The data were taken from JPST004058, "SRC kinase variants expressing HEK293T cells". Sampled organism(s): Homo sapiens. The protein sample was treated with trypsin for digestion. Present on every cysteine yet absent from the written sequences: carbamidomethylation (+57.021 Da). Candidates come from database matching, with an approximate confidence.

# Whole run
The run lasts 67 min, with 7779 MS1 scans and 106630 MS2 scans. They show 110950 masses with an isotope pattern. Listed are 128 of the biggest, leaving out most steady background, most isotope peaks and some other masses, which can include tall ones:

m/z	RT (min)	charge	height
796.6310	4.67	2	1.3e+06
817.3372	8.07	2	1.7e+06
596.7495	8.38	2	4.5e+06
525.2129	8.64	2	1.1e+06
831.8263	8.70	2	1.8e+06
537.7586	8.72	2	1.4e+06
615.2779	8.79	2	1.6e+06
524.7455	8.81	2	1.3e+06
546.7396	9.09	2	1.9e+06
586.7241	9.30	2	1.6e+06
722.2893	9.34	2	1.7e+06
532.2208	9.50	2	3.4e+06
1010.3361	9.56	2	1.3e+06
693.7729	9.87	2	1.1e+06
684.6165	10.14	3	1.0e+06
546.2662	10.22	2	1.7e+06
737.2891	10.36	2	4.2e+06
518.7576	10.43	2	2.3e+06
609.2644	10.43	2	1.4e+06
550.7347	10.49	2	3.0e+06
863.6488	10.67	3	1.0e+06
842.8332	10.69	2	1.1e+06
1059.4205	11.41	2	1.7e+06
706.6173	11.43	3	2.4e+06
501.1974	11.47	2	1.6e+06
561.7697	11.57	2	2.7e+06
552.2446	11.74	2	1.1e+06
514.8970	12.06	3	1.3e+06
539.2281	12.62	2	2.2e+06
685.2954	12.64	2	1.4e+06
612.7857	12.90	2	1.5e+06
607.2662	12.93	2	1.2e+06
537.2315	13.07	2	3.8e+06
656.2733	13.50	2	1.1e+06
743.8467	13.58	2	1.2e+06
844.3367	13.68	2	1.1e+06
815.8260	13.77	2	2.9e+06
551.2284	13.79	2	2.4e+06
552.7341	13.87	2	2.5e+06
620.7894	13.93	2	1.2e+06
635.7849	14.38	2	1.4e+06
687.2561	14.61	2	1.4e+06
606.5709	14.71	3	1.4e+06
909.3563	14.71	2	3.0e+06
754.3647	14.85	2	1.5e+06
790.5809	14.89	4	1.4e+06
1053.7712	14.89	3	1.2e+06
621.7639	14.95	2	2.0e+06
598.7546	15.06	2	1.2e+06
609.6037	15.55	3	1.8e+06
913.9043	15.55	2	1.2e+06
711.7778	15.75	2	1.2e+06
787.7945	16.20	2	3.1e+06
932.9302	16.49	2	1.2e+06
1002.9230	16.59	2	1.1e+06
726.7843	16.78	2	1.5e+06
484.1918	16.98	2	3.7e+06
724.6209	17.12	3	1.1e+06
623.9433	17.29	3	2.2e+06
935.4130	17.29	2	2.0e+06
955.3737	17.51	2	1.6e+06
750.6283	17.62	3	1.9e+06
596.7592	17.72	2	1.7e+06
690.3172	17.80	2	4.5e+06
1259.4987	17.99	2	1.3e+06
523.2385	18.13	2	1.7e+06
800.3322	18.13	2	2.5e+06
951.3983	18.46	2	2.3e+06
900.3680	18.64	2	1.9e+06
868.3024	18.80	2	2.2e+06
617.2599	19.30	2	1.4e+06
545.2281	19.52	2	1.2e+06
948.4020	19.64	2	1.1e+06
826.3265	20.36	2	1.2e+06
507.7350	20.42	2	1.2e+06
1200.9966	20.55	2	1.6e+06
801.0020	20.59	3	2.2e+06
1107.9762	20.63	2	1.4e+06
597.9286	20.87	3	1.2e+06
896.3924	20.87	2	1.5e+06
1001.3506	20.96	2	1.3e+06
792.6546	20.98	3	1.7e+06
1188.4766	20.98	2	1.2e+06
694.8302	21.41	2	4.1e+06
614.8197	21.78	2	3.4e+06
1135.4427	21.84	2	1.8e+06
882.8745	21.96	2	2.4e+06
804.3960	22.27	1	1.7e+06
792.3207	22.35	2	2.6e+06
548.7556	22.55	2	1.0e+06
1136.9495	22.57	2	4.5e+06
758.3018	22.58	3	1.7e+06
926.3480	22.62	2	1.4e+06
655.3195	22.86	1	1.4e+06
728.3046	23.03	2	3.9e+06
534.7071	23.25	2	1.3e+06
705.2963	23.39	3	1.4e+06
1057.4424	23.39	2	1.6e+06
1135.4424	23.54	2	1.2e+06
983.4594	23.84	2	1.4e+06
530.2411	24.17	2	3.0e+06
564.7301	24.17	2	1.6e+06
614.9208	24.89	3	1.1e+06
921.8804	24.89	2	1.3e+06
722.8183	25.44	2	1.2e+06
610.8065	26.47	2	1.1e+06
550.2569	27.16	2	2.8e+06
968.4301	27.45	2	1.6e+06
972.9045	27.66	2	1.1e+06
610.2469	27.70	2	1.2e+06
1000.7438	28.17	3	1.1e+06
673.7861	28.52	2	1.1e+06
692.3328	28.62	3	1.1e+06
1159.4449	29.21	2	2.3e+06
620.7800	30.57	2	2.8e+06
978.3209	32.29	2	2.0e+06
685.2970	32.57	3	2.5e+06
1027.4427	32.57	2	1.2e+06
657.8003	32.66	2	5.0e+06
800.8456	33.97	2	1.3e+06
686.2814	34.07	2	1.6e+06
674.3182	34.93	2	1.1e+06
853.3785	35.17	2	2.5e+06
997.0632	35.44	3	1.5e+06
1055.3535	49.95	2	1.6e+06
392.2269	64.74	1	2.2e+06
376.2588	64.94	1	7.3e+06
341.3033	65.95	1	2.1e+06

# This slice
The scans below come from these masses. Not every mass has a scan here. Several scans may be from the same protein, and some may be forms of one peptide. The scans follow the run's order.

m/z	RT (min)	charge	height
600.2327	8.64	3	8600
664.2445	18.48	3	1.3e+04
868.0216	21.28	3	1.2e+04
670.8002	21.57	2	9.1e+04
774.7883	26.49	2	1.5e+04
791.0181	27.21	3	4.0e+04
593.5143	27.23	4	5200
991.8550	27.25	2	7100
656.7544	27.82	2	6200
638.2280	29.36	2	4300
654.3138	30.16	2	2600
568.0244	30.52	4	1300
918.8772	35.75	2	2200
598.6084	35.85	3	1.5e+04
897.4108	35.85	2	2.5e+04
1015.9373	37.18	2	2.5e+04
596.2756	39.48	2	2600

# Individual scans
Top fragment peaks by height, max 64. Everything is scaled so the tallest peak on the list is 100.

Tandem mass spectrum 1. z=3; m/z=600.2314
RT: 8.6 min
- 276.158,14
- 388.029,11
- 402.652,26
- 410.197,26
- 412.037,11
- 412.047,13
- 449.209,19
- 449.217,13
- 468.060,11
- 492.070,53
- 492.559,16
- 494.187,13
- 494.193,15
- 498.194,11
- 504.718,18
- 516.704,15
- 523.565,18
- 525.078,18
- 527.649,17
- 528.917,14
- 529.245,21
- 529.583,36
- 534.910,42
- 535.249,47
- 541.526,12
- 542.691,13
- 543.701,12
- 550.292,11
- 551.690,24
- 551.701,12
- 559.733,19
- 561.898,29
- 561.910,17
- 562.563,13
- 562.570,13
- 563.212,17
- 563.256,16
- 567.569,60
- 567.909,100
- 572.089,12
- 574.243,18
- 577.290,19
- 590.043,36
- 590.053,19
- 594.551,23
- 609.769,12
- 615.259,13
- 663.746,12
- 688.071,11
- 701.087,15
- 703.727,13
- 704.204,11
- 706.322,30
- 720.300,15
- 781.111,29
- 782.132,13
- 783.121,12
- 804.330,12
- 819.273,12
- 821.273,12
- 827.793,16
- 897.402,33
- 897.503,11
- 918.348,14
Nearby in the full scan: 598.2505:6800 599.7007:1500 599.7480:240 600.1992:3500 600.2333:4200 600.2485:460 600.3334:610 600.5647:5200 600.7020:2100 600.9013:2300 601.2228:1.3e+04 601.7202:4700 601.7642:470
Putative peptide: RHDS[+79.9663]VENS[+79.9663]DSHVEK
Probability correct: 95%
Runners-up: none
Peak labels: 276.158 y2; 402.652 b6 2+; 449.209 y8-H3PO4 2+; 494.187 b8-H3PO4 2+; 498.194 y8 2+; 551.701 b9-H3PO4 2+; 563.256 y10-H3PO4 2+; 567.569 prec-H3PO4 3+; 567.909 prec-H3PO4 3+ iso1; 577.290 b5-H3PO4; 594.551 prec-NH3 3+; 663.746 b11-H3PO4 2+; 703.727 b11-H2O 2+; 706.322 b6-H3PO4; 897.402 y8-H3PO4; 918.348 b7

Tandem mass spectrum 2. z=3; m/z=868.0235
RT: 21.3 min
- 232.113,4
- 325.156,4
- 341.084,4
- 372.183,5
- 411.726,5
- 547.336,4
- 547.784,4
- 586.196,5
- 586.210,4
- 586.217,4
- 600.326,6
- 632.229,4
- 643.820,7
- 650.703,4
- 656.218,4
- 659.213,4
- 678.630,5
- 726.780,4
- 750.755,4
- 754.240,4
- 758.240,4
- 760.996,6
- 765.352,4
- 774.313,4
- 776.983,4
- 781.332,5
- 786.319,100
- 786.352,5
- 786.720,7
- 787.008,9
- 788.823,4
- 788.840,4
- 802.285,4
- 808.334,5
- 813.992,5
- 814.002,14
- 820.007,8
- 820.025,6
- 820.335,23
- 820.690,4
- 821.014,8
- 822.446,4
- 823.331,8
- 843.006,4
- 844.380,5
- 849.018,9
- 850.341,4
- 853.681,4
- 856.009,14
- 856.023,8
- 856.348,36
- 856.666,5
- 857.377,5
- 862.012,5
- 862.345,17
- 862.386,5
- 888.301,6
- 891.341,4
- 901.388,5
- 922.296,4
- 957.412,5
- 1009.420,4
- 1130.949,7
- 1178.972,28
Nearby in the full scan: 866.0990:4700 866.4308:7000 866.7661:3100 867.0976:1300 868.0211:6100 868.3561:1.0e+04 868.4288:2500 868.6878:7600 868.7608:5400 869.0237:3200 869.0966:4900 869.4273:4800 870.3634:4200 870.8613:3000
Putative peptide: GSTPY[+79.9663]SQDSAY[+79.9663]SSSTTSTSFKPR
Probability correct: 30%
Runners-up: other (70%)
Peak labels: 325.156 b4-H2O; 411.726 y7 2+; 547.336 y4; 547.784 y10-NH3 2+; 586.196 b5; 786.319 y20 3+; 822.446 y7; 862.012 prec-H2O 3+; 862.345 prec-NH3 3+; 901.388 y16 2+; 1178.972 y20 2+

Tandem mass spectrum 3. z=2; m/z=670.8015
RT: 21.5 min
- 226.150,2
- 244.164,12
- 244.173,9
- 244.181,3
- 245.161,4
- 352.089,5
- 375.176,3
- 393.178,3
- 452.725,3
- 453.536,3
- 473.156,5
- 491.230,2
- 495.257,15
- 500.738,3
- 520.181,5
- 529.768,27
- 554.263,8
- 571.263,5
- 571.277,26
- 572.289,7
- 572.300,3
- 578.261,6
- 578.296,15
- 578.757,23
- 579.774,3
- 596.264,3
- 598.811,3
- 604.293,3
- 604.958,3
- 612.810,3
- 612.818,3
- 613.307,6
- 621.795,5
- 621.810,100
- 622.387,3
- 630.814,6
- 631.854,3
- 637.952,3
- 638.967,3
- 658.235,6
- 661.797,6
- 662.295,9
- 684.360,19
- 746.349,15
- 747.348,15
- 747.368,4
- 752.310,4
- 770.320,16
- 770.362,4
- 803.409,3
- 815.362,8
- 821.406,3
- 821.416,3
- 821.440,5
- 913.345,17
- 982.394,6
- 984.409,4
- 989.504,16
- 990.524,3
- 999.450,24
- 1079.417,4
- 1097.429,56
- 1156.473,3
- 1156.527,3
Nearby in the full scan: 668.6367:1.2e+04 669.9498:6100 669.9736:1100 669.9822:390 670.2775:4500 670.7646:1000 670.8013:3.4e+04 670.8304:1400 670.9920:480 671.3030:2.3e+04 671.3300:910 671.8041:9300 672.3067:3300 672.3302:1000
Putative peptide: SPS[+79.9663]PAHLPDDPK
Probability correct: 99%
Runners-up: none
Peak labels: 244.164 y2; 352.089 b3; 473.156 S[+79.9663]PAH internal; 495.257 y9 2+; 520.181 b5; 529.768 y10-H3PO4 2+; 571.277 y5; 578.296 y11-H3PO4 2+; 578.757 y10 2+; 621.810 prec-H3PO4 2+; 661.797 prec-H2O 2+; 662.295 prec-NH3 2+; 684.360 y6; 752.310 b7-H2O; 770.320 b7; 803.409 y7-H2O; 821.416 y7; 982.394 b9; 989.504 y9; 999.450 b10-H3PO4; 1079.417 b10-H2O; 1097.429 b10

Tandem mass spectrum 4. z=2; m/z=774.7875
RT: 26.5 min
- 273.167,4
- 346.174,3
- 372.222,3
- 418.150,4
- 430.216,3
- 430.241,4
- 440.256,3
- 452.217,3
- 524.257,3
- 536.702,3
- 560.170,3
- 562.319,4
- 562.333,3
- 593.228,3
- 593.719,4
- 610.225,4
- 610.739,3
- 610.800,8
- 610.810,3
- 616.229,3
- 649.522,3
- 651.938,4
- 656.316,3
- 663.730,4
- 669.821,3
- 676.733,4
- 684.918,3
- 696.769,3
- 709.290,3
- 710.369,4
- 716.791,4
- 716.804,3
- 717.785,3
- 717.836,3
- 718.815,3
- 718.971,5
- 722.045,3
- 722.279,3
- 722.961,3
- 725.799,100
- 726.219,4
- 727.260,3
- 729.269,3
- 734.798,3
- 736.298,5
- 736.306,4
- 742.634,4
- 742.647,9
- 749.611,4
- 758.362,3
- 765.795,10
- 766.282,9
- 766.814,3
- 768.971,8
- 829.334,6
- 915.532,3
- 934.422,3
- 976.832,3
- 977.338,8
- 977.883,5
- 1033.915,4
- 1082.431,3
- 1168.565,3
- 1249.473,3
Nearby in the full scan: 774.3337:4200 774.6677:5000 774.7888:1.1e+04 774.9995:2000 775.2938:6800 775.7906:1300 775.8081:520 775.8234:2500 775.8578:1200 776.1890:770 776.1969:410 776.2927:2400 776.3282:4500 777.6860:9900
Putative peptide: RGS[+79.9663]FSS[+79.9663]ENYWR
Probability correct: 20%
Runners-up: RGS[+79.9663]FS[+79.9663]SENYWR (10%); RGS[+79.9663]FSSENY[+79.9663]WR (10%); RGSFSS[+79.9663]ENY[+79.9663]WR (5%); other (55%)
The peaks do not settle the modification site.
Peak labels for the leading candidate: 430.216 b4-H3PO4; 524.257 y3; 725.799 prec-H3PO4 2+; 765.795 prec-H2O 2+; 766.282 prec-NH3 2+

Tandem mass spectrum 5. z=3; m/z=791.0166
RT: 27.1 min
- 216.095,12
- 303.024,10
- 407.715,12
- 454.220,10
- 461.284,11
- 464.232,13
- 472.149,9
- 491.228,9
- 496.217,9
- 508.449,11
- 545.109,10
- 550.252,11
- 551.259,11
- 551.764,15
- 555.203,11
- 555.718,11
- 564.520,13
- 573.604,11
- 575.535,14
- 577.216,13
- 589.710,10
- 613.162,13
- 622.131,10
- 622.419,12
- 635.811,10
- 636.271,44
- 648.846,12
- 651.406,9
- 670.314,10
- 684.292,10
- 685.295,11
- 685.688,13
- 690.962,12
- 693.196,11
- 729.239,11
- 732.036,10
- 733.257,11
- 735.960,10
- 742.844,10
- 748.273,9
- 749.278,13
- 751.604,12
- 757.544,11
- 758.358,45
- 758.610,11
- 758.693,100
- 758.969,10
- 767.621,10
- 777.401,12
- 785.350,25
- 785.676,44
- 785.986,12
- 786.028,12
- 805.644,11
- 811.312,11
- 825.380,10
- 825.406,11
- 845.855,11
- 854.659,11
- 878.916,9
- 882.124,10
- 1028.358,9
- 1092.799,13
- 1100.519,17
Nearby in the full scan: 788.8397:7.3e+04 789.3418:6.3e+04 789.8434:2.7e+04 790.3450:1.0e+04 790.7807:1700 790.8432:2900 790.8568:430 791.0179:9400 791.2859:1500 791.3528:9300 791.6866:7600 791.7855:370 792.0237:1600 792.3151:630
Putative peptide: KSES[+79.9663]PFRETEPLVS[+79.9663]PHQDK
Probability correct: 35%
Runners-up: KS[+79.9663]ESPFRETEPLVS[+79.9663]PHQDK (15%); KSESPFRET[+79.9663]EPLVS[+79.9663]PHQDK (5%); other (45%)
The peaks do not settle the modification site.
Peak labels for the leading candidate: 407.715 b7-H3PO4 2+; 635.811 b11-H3PO4 2+; 636.271 b10 2+; 758.358 prec-H3PO4 3+; 758.693 prec-H3PO4 3+ iso1; 785.350 prec-NH3 3+; 825.380 b14-H3PO4 2+; 1100.519 y9

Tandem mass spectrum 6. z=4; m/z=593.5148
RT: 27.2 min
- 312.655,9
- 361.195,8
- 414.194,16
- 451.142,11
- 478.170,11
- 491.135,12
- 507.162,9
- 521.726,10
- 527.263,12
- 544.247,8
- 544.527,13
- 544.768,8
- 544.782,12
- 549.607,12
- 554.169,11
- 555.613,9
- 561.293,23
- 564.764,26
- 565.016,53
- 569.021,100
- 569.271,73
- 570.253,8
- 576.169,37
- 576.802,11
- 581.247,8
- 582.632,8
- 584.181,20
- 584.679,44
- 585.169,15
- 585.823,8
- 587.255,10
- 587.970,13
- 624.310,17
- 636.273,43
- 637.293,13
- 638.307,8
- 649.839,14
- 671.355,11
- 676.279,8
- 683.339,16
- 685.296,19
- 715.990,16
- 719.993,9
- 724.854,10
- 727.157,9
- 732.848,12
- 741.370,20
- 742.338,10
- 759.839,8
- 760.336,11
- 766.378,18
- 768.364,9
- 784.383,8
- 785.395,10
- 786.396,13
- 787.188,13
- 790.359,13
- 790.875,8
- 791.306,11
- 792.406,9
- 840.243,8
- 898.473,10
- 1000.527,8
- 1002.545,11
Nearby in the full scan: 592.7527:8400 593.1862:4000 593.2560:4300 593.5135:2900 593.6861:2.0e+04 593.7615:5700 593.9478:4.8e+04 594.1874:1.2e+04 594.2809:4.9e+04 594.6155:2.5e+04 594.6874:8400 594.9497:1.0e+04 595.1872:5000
Putative peptide: KSES[+79.9663]PFRETEPLVS[+79.9663]PHQDK
Probability correct: 65%
Runners-up: KS[+79.9663]ESPFRETEPLVS[+79.9663]PHQDK (20%); other (15%)
The peaks do not settle the modification site.
Peak labels for the leading candidate: 312.655 y5 2+; 414.194 b4-H3PO4; 527.263 y4; 569.021 prec-H3PO4 4+; 569.271 prec-H3PO4 4+ iso1; 624.310 y5; 636.273 b10 2+; 676.279 b11-NH3 2+; 790.875 b13 2+; 791.306 y6; 792.406 y7-H3PO4; 1002.545 y9-H3PO4

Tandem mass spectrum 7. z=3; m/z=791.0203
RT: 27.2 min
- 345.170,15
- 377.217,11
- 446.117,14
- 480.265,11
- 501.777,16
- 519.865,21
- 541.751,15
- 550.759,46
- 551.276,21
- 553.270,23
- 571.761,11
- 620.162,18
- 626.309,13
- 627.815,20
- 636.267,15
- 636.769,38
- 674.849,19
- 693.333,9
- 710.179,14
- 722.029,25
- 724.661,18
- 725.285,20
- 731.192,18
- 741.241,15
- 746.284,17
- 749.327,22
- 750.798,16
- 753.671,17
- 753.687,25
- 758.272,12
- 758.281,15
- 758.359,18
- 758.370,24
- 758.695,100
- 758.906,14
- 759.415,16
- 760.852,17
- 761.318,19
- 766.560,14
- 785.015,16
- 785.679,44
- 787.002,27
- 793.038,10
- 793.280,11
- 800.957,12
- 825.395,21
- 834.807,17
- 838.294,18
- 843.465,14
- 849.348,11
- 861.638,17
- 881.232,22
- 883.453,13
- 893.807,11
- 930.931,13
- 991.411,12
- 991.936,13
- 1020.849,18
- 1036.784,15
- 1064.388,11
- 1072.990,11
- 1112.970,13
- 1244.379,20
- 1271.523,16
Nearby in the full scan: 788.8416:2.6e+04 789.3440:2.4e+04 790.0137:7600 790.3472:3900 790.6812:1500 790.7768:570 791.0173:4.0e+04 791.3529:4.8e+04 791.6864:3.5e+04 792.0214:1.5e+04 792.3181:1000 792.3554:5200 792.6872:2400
Putative peptide: KSES[+79.9663]PFRETEPLVS[+79.9663]PHQDK
Probability correct: 70%
Runners-up: KS[+79.9663]ESPFRETEPLVS[+79.9663]PHQDK (15%); KSESPFRET[+79.9663]EPLVS[+79.9663]PHQDK (5%)
The peaks do not settle the modification site.
Peak labels for the leading candidate: 345.170 b3; 501.777 y9-H3PO4 2+; 541.751 y9-H2O 2+; 550.759 y9 2+; 636.267 b10 2+; 693.333 y6-H3PO4; 758.359 prec-H3PO4 3+; 785.015 prec-H2O 3+; 825.395 b14-H3PO4 2+; 991.411 b16 2+; 1072.990 y18-H3PO4 2+; 1112.970 b18 2+; 1271.523 b10

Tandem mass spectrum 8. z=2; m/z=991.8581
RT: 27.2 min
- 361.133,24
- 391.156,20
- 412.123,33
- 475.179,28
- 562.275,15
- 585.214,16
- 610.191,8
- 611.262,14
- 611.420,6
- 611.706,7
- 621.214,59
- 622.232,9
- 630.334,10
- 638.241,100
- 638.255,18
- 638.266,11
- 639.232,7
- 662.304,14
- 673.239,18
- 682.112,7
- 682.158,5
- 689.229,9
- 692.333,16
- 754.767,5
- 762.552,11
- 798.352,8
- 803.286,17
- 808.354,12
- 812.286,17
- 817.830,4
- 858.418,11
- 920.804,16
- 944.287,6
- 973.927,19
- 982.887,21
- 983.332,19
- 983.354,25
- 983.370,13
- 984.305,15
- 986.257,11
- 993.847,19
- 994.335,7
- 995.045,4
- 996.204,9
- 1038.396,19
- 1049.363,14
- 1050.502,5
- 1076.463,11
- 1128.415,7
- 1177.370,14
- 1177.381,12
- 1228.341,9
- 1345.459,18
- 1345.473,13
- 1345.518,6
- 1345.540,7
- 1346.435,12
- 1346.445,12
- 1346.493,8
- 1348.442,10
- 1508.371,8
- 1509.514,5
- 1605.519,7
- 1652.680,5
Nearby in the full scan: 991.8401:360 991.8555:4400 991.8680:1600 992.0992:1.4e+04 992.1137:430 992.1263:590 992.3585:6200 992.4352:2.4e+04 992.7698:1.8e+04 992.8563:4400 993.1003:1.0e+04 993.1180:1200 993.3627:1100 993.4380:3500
Putative peptide: SSDANYPAY[+79.9663]Y[+79.9663]ESWNR
Probability correct: 90%
Runners-up: none
Peak labels: 361.133 b4; 412.123 PAY[+79.9663] internal; 475.179 b5; 562.275 y4; 621.214 b6-NH3; 638.241 b6; 673.239 y9 2+; 754.767 y10 2+; 803.286 y11-NH3 2+; 983.332 prec-NH3 2+; 1049.363 b9; 1177.370 y7; 1345.459 y9; 1605.519 y11-NH3

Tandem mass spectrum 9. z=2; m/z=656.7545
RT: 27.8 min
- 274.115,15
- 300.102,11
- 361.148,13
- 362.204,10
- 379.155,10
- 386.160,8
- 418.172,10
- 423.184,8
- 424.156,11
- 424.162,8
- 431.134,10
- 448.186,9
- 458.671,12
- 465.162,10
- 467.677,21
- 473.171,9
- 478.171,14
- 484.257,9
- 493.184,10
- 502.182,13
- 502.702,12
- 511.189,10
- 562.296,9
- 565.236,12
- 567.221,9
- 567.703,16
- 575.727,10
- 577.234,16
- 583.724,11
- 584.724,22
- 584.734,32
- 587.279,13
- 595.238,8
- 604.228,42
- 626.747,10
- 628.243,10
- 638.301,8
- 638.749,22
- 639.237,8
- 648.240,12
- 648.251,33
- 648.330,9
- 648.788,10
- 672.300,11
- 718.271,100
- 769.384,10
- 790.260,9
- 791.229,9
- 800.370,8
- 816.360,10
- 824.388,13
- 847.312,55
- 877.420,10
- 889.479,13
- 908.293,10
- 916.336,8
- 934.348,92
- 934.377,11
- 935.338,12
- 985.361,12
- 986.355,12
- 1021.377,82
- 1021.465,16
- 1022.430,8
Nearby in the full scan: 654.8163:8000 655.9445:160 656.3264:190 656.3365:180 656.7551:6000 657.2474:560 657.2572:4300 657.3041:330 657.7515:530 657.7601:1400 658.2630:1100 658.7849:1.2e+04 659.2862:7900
Putative peptide: GSFSSENY[+79.9663]WR
Probability correct: 99%
Runners-up: none
Peak labels: 274.115 b3-H2O; 361.148 b4-H2O; 424.162 y5 2+; 448.186 b5-H2O; 458.671 y6-H2O 2+; 467.677 y6 2+; 502.182 y7-H2O 2+; 511.189 y7 2+; 575.727 y8-H2O 2+; 577.234 b6-H2O; 584.724 y8 2+; 595.238 b6; 604.228 y3; 628.243 y9 2+; 648.240 prec-NH3 2+; 718.271 y4; 847.312 y5; 916.336 y6-H2O; 934.348 y6; 1021.377 y7

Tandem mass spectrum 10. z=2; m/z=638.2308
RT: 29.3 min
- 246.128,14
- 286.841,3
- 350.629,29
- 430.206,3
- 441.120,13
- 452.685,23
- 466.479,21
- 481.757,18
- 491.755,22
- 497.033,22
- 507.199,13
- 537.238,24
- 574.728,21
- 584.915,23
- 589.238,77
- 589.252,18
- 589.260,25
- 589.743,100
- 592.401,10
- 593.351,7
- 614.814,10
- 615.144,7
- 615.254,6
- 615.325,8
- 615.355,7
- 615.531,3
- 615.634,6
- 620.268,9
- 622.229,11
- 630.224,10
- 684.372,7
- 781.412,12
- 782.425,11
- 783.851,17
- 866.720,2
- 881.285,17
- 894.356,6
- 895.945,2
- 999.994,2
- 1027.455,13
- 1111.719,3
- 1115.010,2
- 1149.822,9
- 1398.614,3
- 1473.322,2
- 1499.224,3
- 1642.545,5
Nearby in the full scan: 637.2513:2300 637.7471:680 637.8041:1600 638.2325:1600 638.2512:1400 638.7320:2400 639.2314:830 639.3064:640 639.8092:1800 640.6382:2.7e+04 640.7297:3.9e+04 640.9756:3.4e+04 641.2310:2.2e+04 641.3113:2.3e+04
Putative peptide: none found

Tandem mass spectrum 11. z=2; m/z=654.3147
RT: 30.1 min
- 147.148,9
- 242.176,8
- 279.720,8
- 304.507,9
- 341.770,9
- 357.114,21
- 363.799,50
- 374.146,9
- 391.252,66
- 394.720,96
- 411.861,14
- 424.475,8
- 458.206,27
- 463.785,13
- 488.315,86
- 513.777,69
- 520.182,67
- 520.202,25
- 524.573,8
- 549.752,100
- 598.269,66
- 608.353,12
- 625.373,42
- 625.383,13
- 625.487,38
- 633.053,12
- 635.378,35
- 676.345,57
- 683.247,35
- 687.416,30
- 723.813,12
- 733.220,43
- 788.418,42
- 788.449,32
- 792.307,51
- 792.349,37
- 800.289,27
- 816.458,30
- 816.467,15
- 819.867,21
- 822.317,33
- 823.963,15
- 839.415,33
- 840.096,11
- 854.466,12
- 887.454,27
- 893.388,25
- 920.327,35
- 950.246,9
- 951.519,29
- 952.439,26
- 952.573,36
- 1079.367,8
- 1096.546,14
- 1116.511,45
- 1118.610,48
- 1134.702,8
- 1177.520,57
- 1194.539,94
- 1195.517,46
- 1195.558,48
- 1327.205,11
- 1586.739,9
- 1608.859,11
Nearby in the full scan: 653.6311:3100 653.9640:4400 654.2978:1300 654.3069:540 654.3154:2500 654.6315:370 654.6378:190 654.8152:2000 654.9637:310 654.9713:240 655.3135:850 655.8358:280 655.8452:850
Putative peptide: IY[+79.9663]YYHVITR
Probability correct: 90%
Runners-up: IYY[+79.9663]YHVITR (5%)
The peaks do not settle the modification site.
Peak labels for the leading candidate: 357.114 b2; 394.720 y6 2+; 488.315 y4; 520.182 b3; 608.353 y5-NH3; 625.373 y5; 683.247 b4; 788.449 y6; 951.519 y7; 1177.520 y8-NH3; 1194.539 y8

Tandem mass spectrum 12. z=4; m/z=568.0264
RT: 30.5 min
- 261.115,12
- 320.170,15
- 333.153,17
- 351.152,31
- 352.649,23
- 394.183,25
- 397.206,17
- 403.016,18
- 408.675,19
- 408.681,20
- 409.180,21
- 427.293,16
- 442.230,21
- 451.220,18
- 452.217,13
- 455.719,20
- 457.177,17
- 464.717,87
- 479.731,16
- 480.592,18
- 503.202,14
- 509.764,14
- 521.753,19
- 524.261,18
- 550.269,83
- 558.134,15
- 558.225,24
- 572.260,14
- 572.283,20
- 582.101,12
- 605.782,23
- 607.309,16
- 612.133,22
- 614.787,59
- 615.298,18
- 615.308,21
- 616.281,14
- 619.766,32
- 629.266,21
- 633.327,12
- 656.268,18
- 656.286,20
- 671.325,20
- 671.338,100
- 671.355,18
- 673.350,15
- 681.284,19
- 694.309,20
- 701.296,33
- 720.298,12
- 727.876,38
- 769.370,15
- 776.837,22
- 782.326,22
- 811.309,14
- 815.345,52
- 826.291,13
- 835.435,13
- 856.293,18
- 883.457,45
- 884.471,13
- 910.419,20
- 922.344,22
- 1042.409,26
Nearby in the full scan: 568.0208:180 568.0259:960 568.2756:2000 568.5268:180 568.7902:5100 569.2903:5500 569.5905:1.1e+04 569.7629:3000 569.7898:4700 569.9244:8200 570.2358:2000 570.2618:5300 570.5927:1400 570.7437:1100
Putative peptide: YRHDENILESEPIVY[+79.9663]RR
Probability correct: 99%
Runners-up: none
Peak labels: 320.170 b2; 351.152 b5 2+; 442.230 y6 2+; 455.719 b7-H2O 2+; 464.717 b7 2+; 550.269 y8 2+; 572.260 b4; 605.782 y9-H2O 2+; 614.787 y9 2+; 656.286 y4-NH3; 671.338 y10 2+; 701.296 b5; 727.876 y11 2+; 769.370 y5-NH3; 815.345 b6; 883.457 y6; 910.419 b7-H2O

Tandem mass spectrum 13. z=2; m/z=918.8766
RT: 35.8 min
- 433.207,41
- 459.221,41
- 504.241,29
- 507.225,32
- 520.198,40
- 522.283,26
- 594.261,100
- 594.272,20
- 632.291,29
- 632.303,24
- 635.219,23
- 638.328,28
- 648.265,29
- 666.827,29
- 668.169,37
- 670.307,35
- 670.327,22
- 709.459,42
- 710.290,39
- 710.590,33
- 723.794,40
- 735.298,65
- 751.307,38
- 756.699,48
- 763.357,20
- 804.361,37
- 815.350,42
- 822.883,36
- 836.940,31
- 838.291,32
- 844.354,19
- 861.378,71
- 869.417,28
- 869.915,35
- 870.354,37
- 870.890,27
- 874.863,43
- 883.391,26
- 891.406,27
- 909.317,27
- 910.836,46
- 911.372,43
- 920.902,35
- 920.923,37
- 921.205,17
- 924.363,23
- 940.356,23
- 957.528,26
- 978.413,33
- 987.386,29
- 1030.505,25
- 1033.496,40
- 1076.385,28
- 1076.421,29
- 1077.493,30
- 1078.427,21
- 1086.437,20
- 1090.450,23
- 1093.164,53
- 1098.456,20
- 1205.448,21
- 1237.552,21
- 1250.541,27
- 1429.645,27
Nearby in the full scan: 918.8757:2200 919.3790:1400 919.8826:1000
Putative peptide: GFDALQESS[+79.9663]LDSGMSGR
Probability correct: 45%
Runners-up: GFDALQES[+79.9663]SLDSGMSGR (40%); other (15%)
The peaks do not settle the modification site.
Peak labels for the leading candidate: 504.241 b5; 507.225 y5; 594.261 y6; 632.303 b6; 723.794 y13 2+; 804.361 y8-H2O; 891.406 y9-H3PO4; 978.413 y10-H3PO4; 1076.421 y10; 1205.448 y11

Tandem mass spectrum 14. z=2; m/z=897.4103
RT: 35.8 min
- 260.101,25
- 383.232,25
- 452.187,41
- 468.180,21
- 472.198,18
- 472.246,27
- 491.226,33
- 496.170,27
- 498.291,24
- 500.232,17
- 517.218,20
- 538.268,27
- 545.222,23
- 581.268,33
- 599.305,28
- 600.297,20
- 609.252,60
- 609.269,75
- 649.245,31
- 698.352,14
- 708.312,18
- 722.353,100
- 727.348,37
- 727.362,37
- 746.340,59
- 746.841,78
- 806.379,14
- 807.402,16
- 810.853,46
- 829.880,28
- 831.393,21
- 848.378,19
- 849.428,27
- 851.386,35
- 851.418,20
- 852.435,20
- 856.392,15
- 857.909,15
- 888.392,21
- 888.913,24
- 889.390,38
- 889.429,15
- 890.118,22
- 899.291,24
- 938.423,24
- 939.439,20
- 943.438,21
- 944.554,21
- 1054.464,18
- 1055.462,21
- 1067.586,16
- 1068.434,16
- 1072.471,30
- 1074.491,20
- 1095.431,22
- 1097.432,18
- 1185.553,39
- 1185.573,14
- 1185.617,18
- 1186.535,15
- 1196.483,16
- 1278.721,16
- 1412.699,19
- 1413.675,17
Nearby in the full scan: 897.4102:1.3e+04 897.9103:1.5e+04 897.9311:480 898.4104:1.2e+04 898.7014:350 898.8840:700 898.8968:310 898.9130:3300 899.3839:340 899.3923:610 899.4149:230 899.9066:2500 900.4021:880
Putative peptide: HDENILESEPIVY[+79.9663]R
Probability correct: 99%
Runners-up: none
Peak labels: 496.170 b4; 517.218 y3; 581.268 a5; 609.269 b5; 722.353 b6; 727.348 y5; 851.386 b7; 856.392 y6; 888.392 prec-H2O 2+; 938.423 b8; 943.438 y7; 1054.464 y8-H2O; 1055.462 y8-NH3; 1072.471 y8; 1185.553 y9; 1412.699 y11

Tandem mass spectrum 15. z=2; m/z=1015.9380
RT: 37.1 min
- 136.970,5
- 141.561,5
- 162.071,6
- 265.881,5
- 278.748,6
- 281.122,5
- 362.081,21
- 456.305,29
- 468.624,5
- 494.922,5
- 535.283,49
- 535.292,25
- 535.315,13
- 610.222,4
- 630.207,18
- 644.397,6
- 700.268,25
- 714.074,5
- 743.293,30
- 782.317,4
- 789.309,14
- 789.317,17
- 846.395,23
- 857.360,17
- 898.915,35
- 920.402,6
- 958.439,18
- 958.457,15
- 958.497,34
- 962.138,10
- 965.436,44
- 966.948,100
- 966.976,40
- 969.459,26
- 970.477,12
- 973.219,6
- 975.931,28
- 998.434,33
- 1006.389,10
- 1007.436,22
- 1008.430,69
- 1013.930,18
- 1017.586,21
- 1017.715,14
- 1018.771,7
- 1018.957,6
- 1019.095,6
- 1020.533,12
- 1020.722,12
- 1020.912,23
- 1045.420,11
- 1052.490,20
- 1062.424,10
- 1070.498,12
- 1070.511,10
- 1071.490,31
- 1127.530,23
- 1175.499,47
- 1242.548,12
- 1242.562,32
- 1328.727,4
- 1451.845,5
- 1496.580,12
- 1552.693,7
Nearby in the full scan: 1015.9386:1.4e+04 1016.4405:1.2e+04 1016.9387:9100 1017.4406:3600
Putative peptide: HGS[+79.9663]GPNIILTGDSS[+79.9663]PGFSK
Probability correct: 70%
Runners-up: HGS[+79.9663]GPNIILTGDS[+79.9663]SPGFSK (25%)
The peaks do not settle the modification site.
Peak labels for the leading candidate: 362.081 b3; 535.292 y5; 630.207 b6; 743.293 b7; 789.317 y7; 966.948 prec-H3PO4 2+; 969.459 b9; 1007.436 prec-NH3 2+; 1052.490 b10-H2O; 1062.424 y10; 1070.498 b10; 1127.530 b11; 1175.499 y11; 1242.548 b12; 1496.580 b14; 1552.693 b16-H3PO4

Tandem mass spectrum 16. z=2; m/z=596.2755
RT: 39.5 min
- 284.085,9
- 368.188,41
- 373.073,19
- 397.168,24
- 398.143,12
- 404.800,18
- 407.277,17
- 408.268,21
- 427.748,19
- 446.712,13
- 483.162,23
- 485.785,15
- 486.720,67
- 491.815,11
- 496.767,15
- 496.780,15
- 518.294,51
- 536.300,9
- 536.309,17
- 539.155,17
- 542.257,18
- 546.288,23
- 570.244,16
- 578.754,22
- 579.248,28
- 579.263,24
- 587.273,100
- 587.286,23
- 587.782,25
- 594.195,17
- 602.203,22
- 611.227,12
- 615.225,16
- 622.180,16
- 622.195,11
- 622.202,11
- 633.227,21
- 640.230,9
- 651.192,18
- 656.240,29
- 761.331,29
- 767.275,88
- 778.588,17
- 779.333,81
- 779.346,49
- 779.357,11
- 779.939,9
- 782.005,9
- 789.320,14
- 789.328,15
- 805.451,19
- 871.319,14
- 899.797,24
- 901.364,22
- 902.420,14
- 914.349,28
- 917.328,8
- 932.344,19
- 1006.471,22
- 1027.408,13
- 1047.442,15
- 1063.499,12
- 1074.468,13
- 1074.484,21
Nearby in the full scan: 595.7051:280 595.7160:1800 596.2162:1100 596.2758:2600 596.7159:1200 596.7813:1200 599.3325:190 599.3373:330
Putative peptide: QGNLY[+79.9663]EFLK
Probability correct: 99%
Runners-up: none
Peak labels: 446.712 y6 2+; 518.294 y4-H2O; 536.309 y4; 587.273 prec-H2O 2+; 633.227 LY[+79.9663]EF internal; 656.240 b5; 761.331 y5-H2O; 767.275 b6-H2O; 779.333 y5; 914.349 b7-H2O; 932.344 b7; 1006.471 y7; 1027.408 b8-H2O; 1063.499 y8

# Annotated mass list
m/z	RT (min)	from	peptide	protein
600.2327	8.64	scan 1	RHDS[+79.9663]VENS[+79.9663]DSHVEK	USP42
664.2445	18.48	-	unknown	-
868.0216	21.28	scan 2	GSTPY[+79.9663]SQDSAY[+79.9663]SSSTTSTSFKPR (only a guess)	SETD1A, if the peptide is right
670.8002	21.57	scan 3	SPS[+79.9663]PAHLPDDPK	LARP4B
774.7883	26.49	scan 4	RGS[+79.9663]FSS[+79.9663]ENYWR (only a guess)	ALKBH5, if the peptide is right
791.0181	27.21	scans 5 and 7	KSES[+79.9663]PFRETEPLVS[+79.9663]PHQDK (site uncertain)	SETD2
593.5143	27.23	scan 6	KSES[+79.9663]PFRETEPLVS[+79.9663]PHQDK (site uncertain)	SETD2
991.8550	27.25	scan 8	SSDANYPAY[+79.9663]Y[+79.9663]ESWNR	SETD1A
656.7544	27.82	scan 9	GSFSSENY[+79.9663]WR	ALKBH5
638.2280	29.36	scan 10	unknown	-
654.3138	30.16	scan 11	IY[+79.9663]YYHVITR (site uncertain)	SETD2
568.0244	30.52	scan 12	YRHDENILESEPIVY[+79.9663]RR	EDC3
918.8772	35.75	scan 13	GFDALQESS[+79.9663]LDSGMSGR (site uncertain)	EP400
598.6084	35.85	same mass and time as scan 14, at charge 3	HDENILESEPIVY[+79.9663]R	EDC3
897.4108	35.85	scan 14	HDENILESEPIVY[+79.9663]R	EDC3
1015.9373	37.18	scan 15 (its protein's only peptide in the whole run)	HGS[+79.9663]GPNIILTGDSS[+79.9663]PGFSK (site uncertain)	CRTC2 (rests on one peptide)
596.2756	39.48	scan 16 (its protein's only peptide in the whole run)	QGNLY[+79.9663]EFLK	NT5DC3 (rests on one peptide)

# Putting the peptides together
- Scans 6, 7 and 11: 2 peptides of Histone-lysine N-methyltransferase SETD2 (SETD2, Q9BYW2). These scans cover residues 741-759 and 2405-2413 of its 2564 residues. Scan 5 may belong here too.
- Scans 12 and 14: 2 peptides of Enhancer of mRNA-decapping protein 3 (EDC3, Q96F86). These scans cover residues 244-260 of its 508 residues.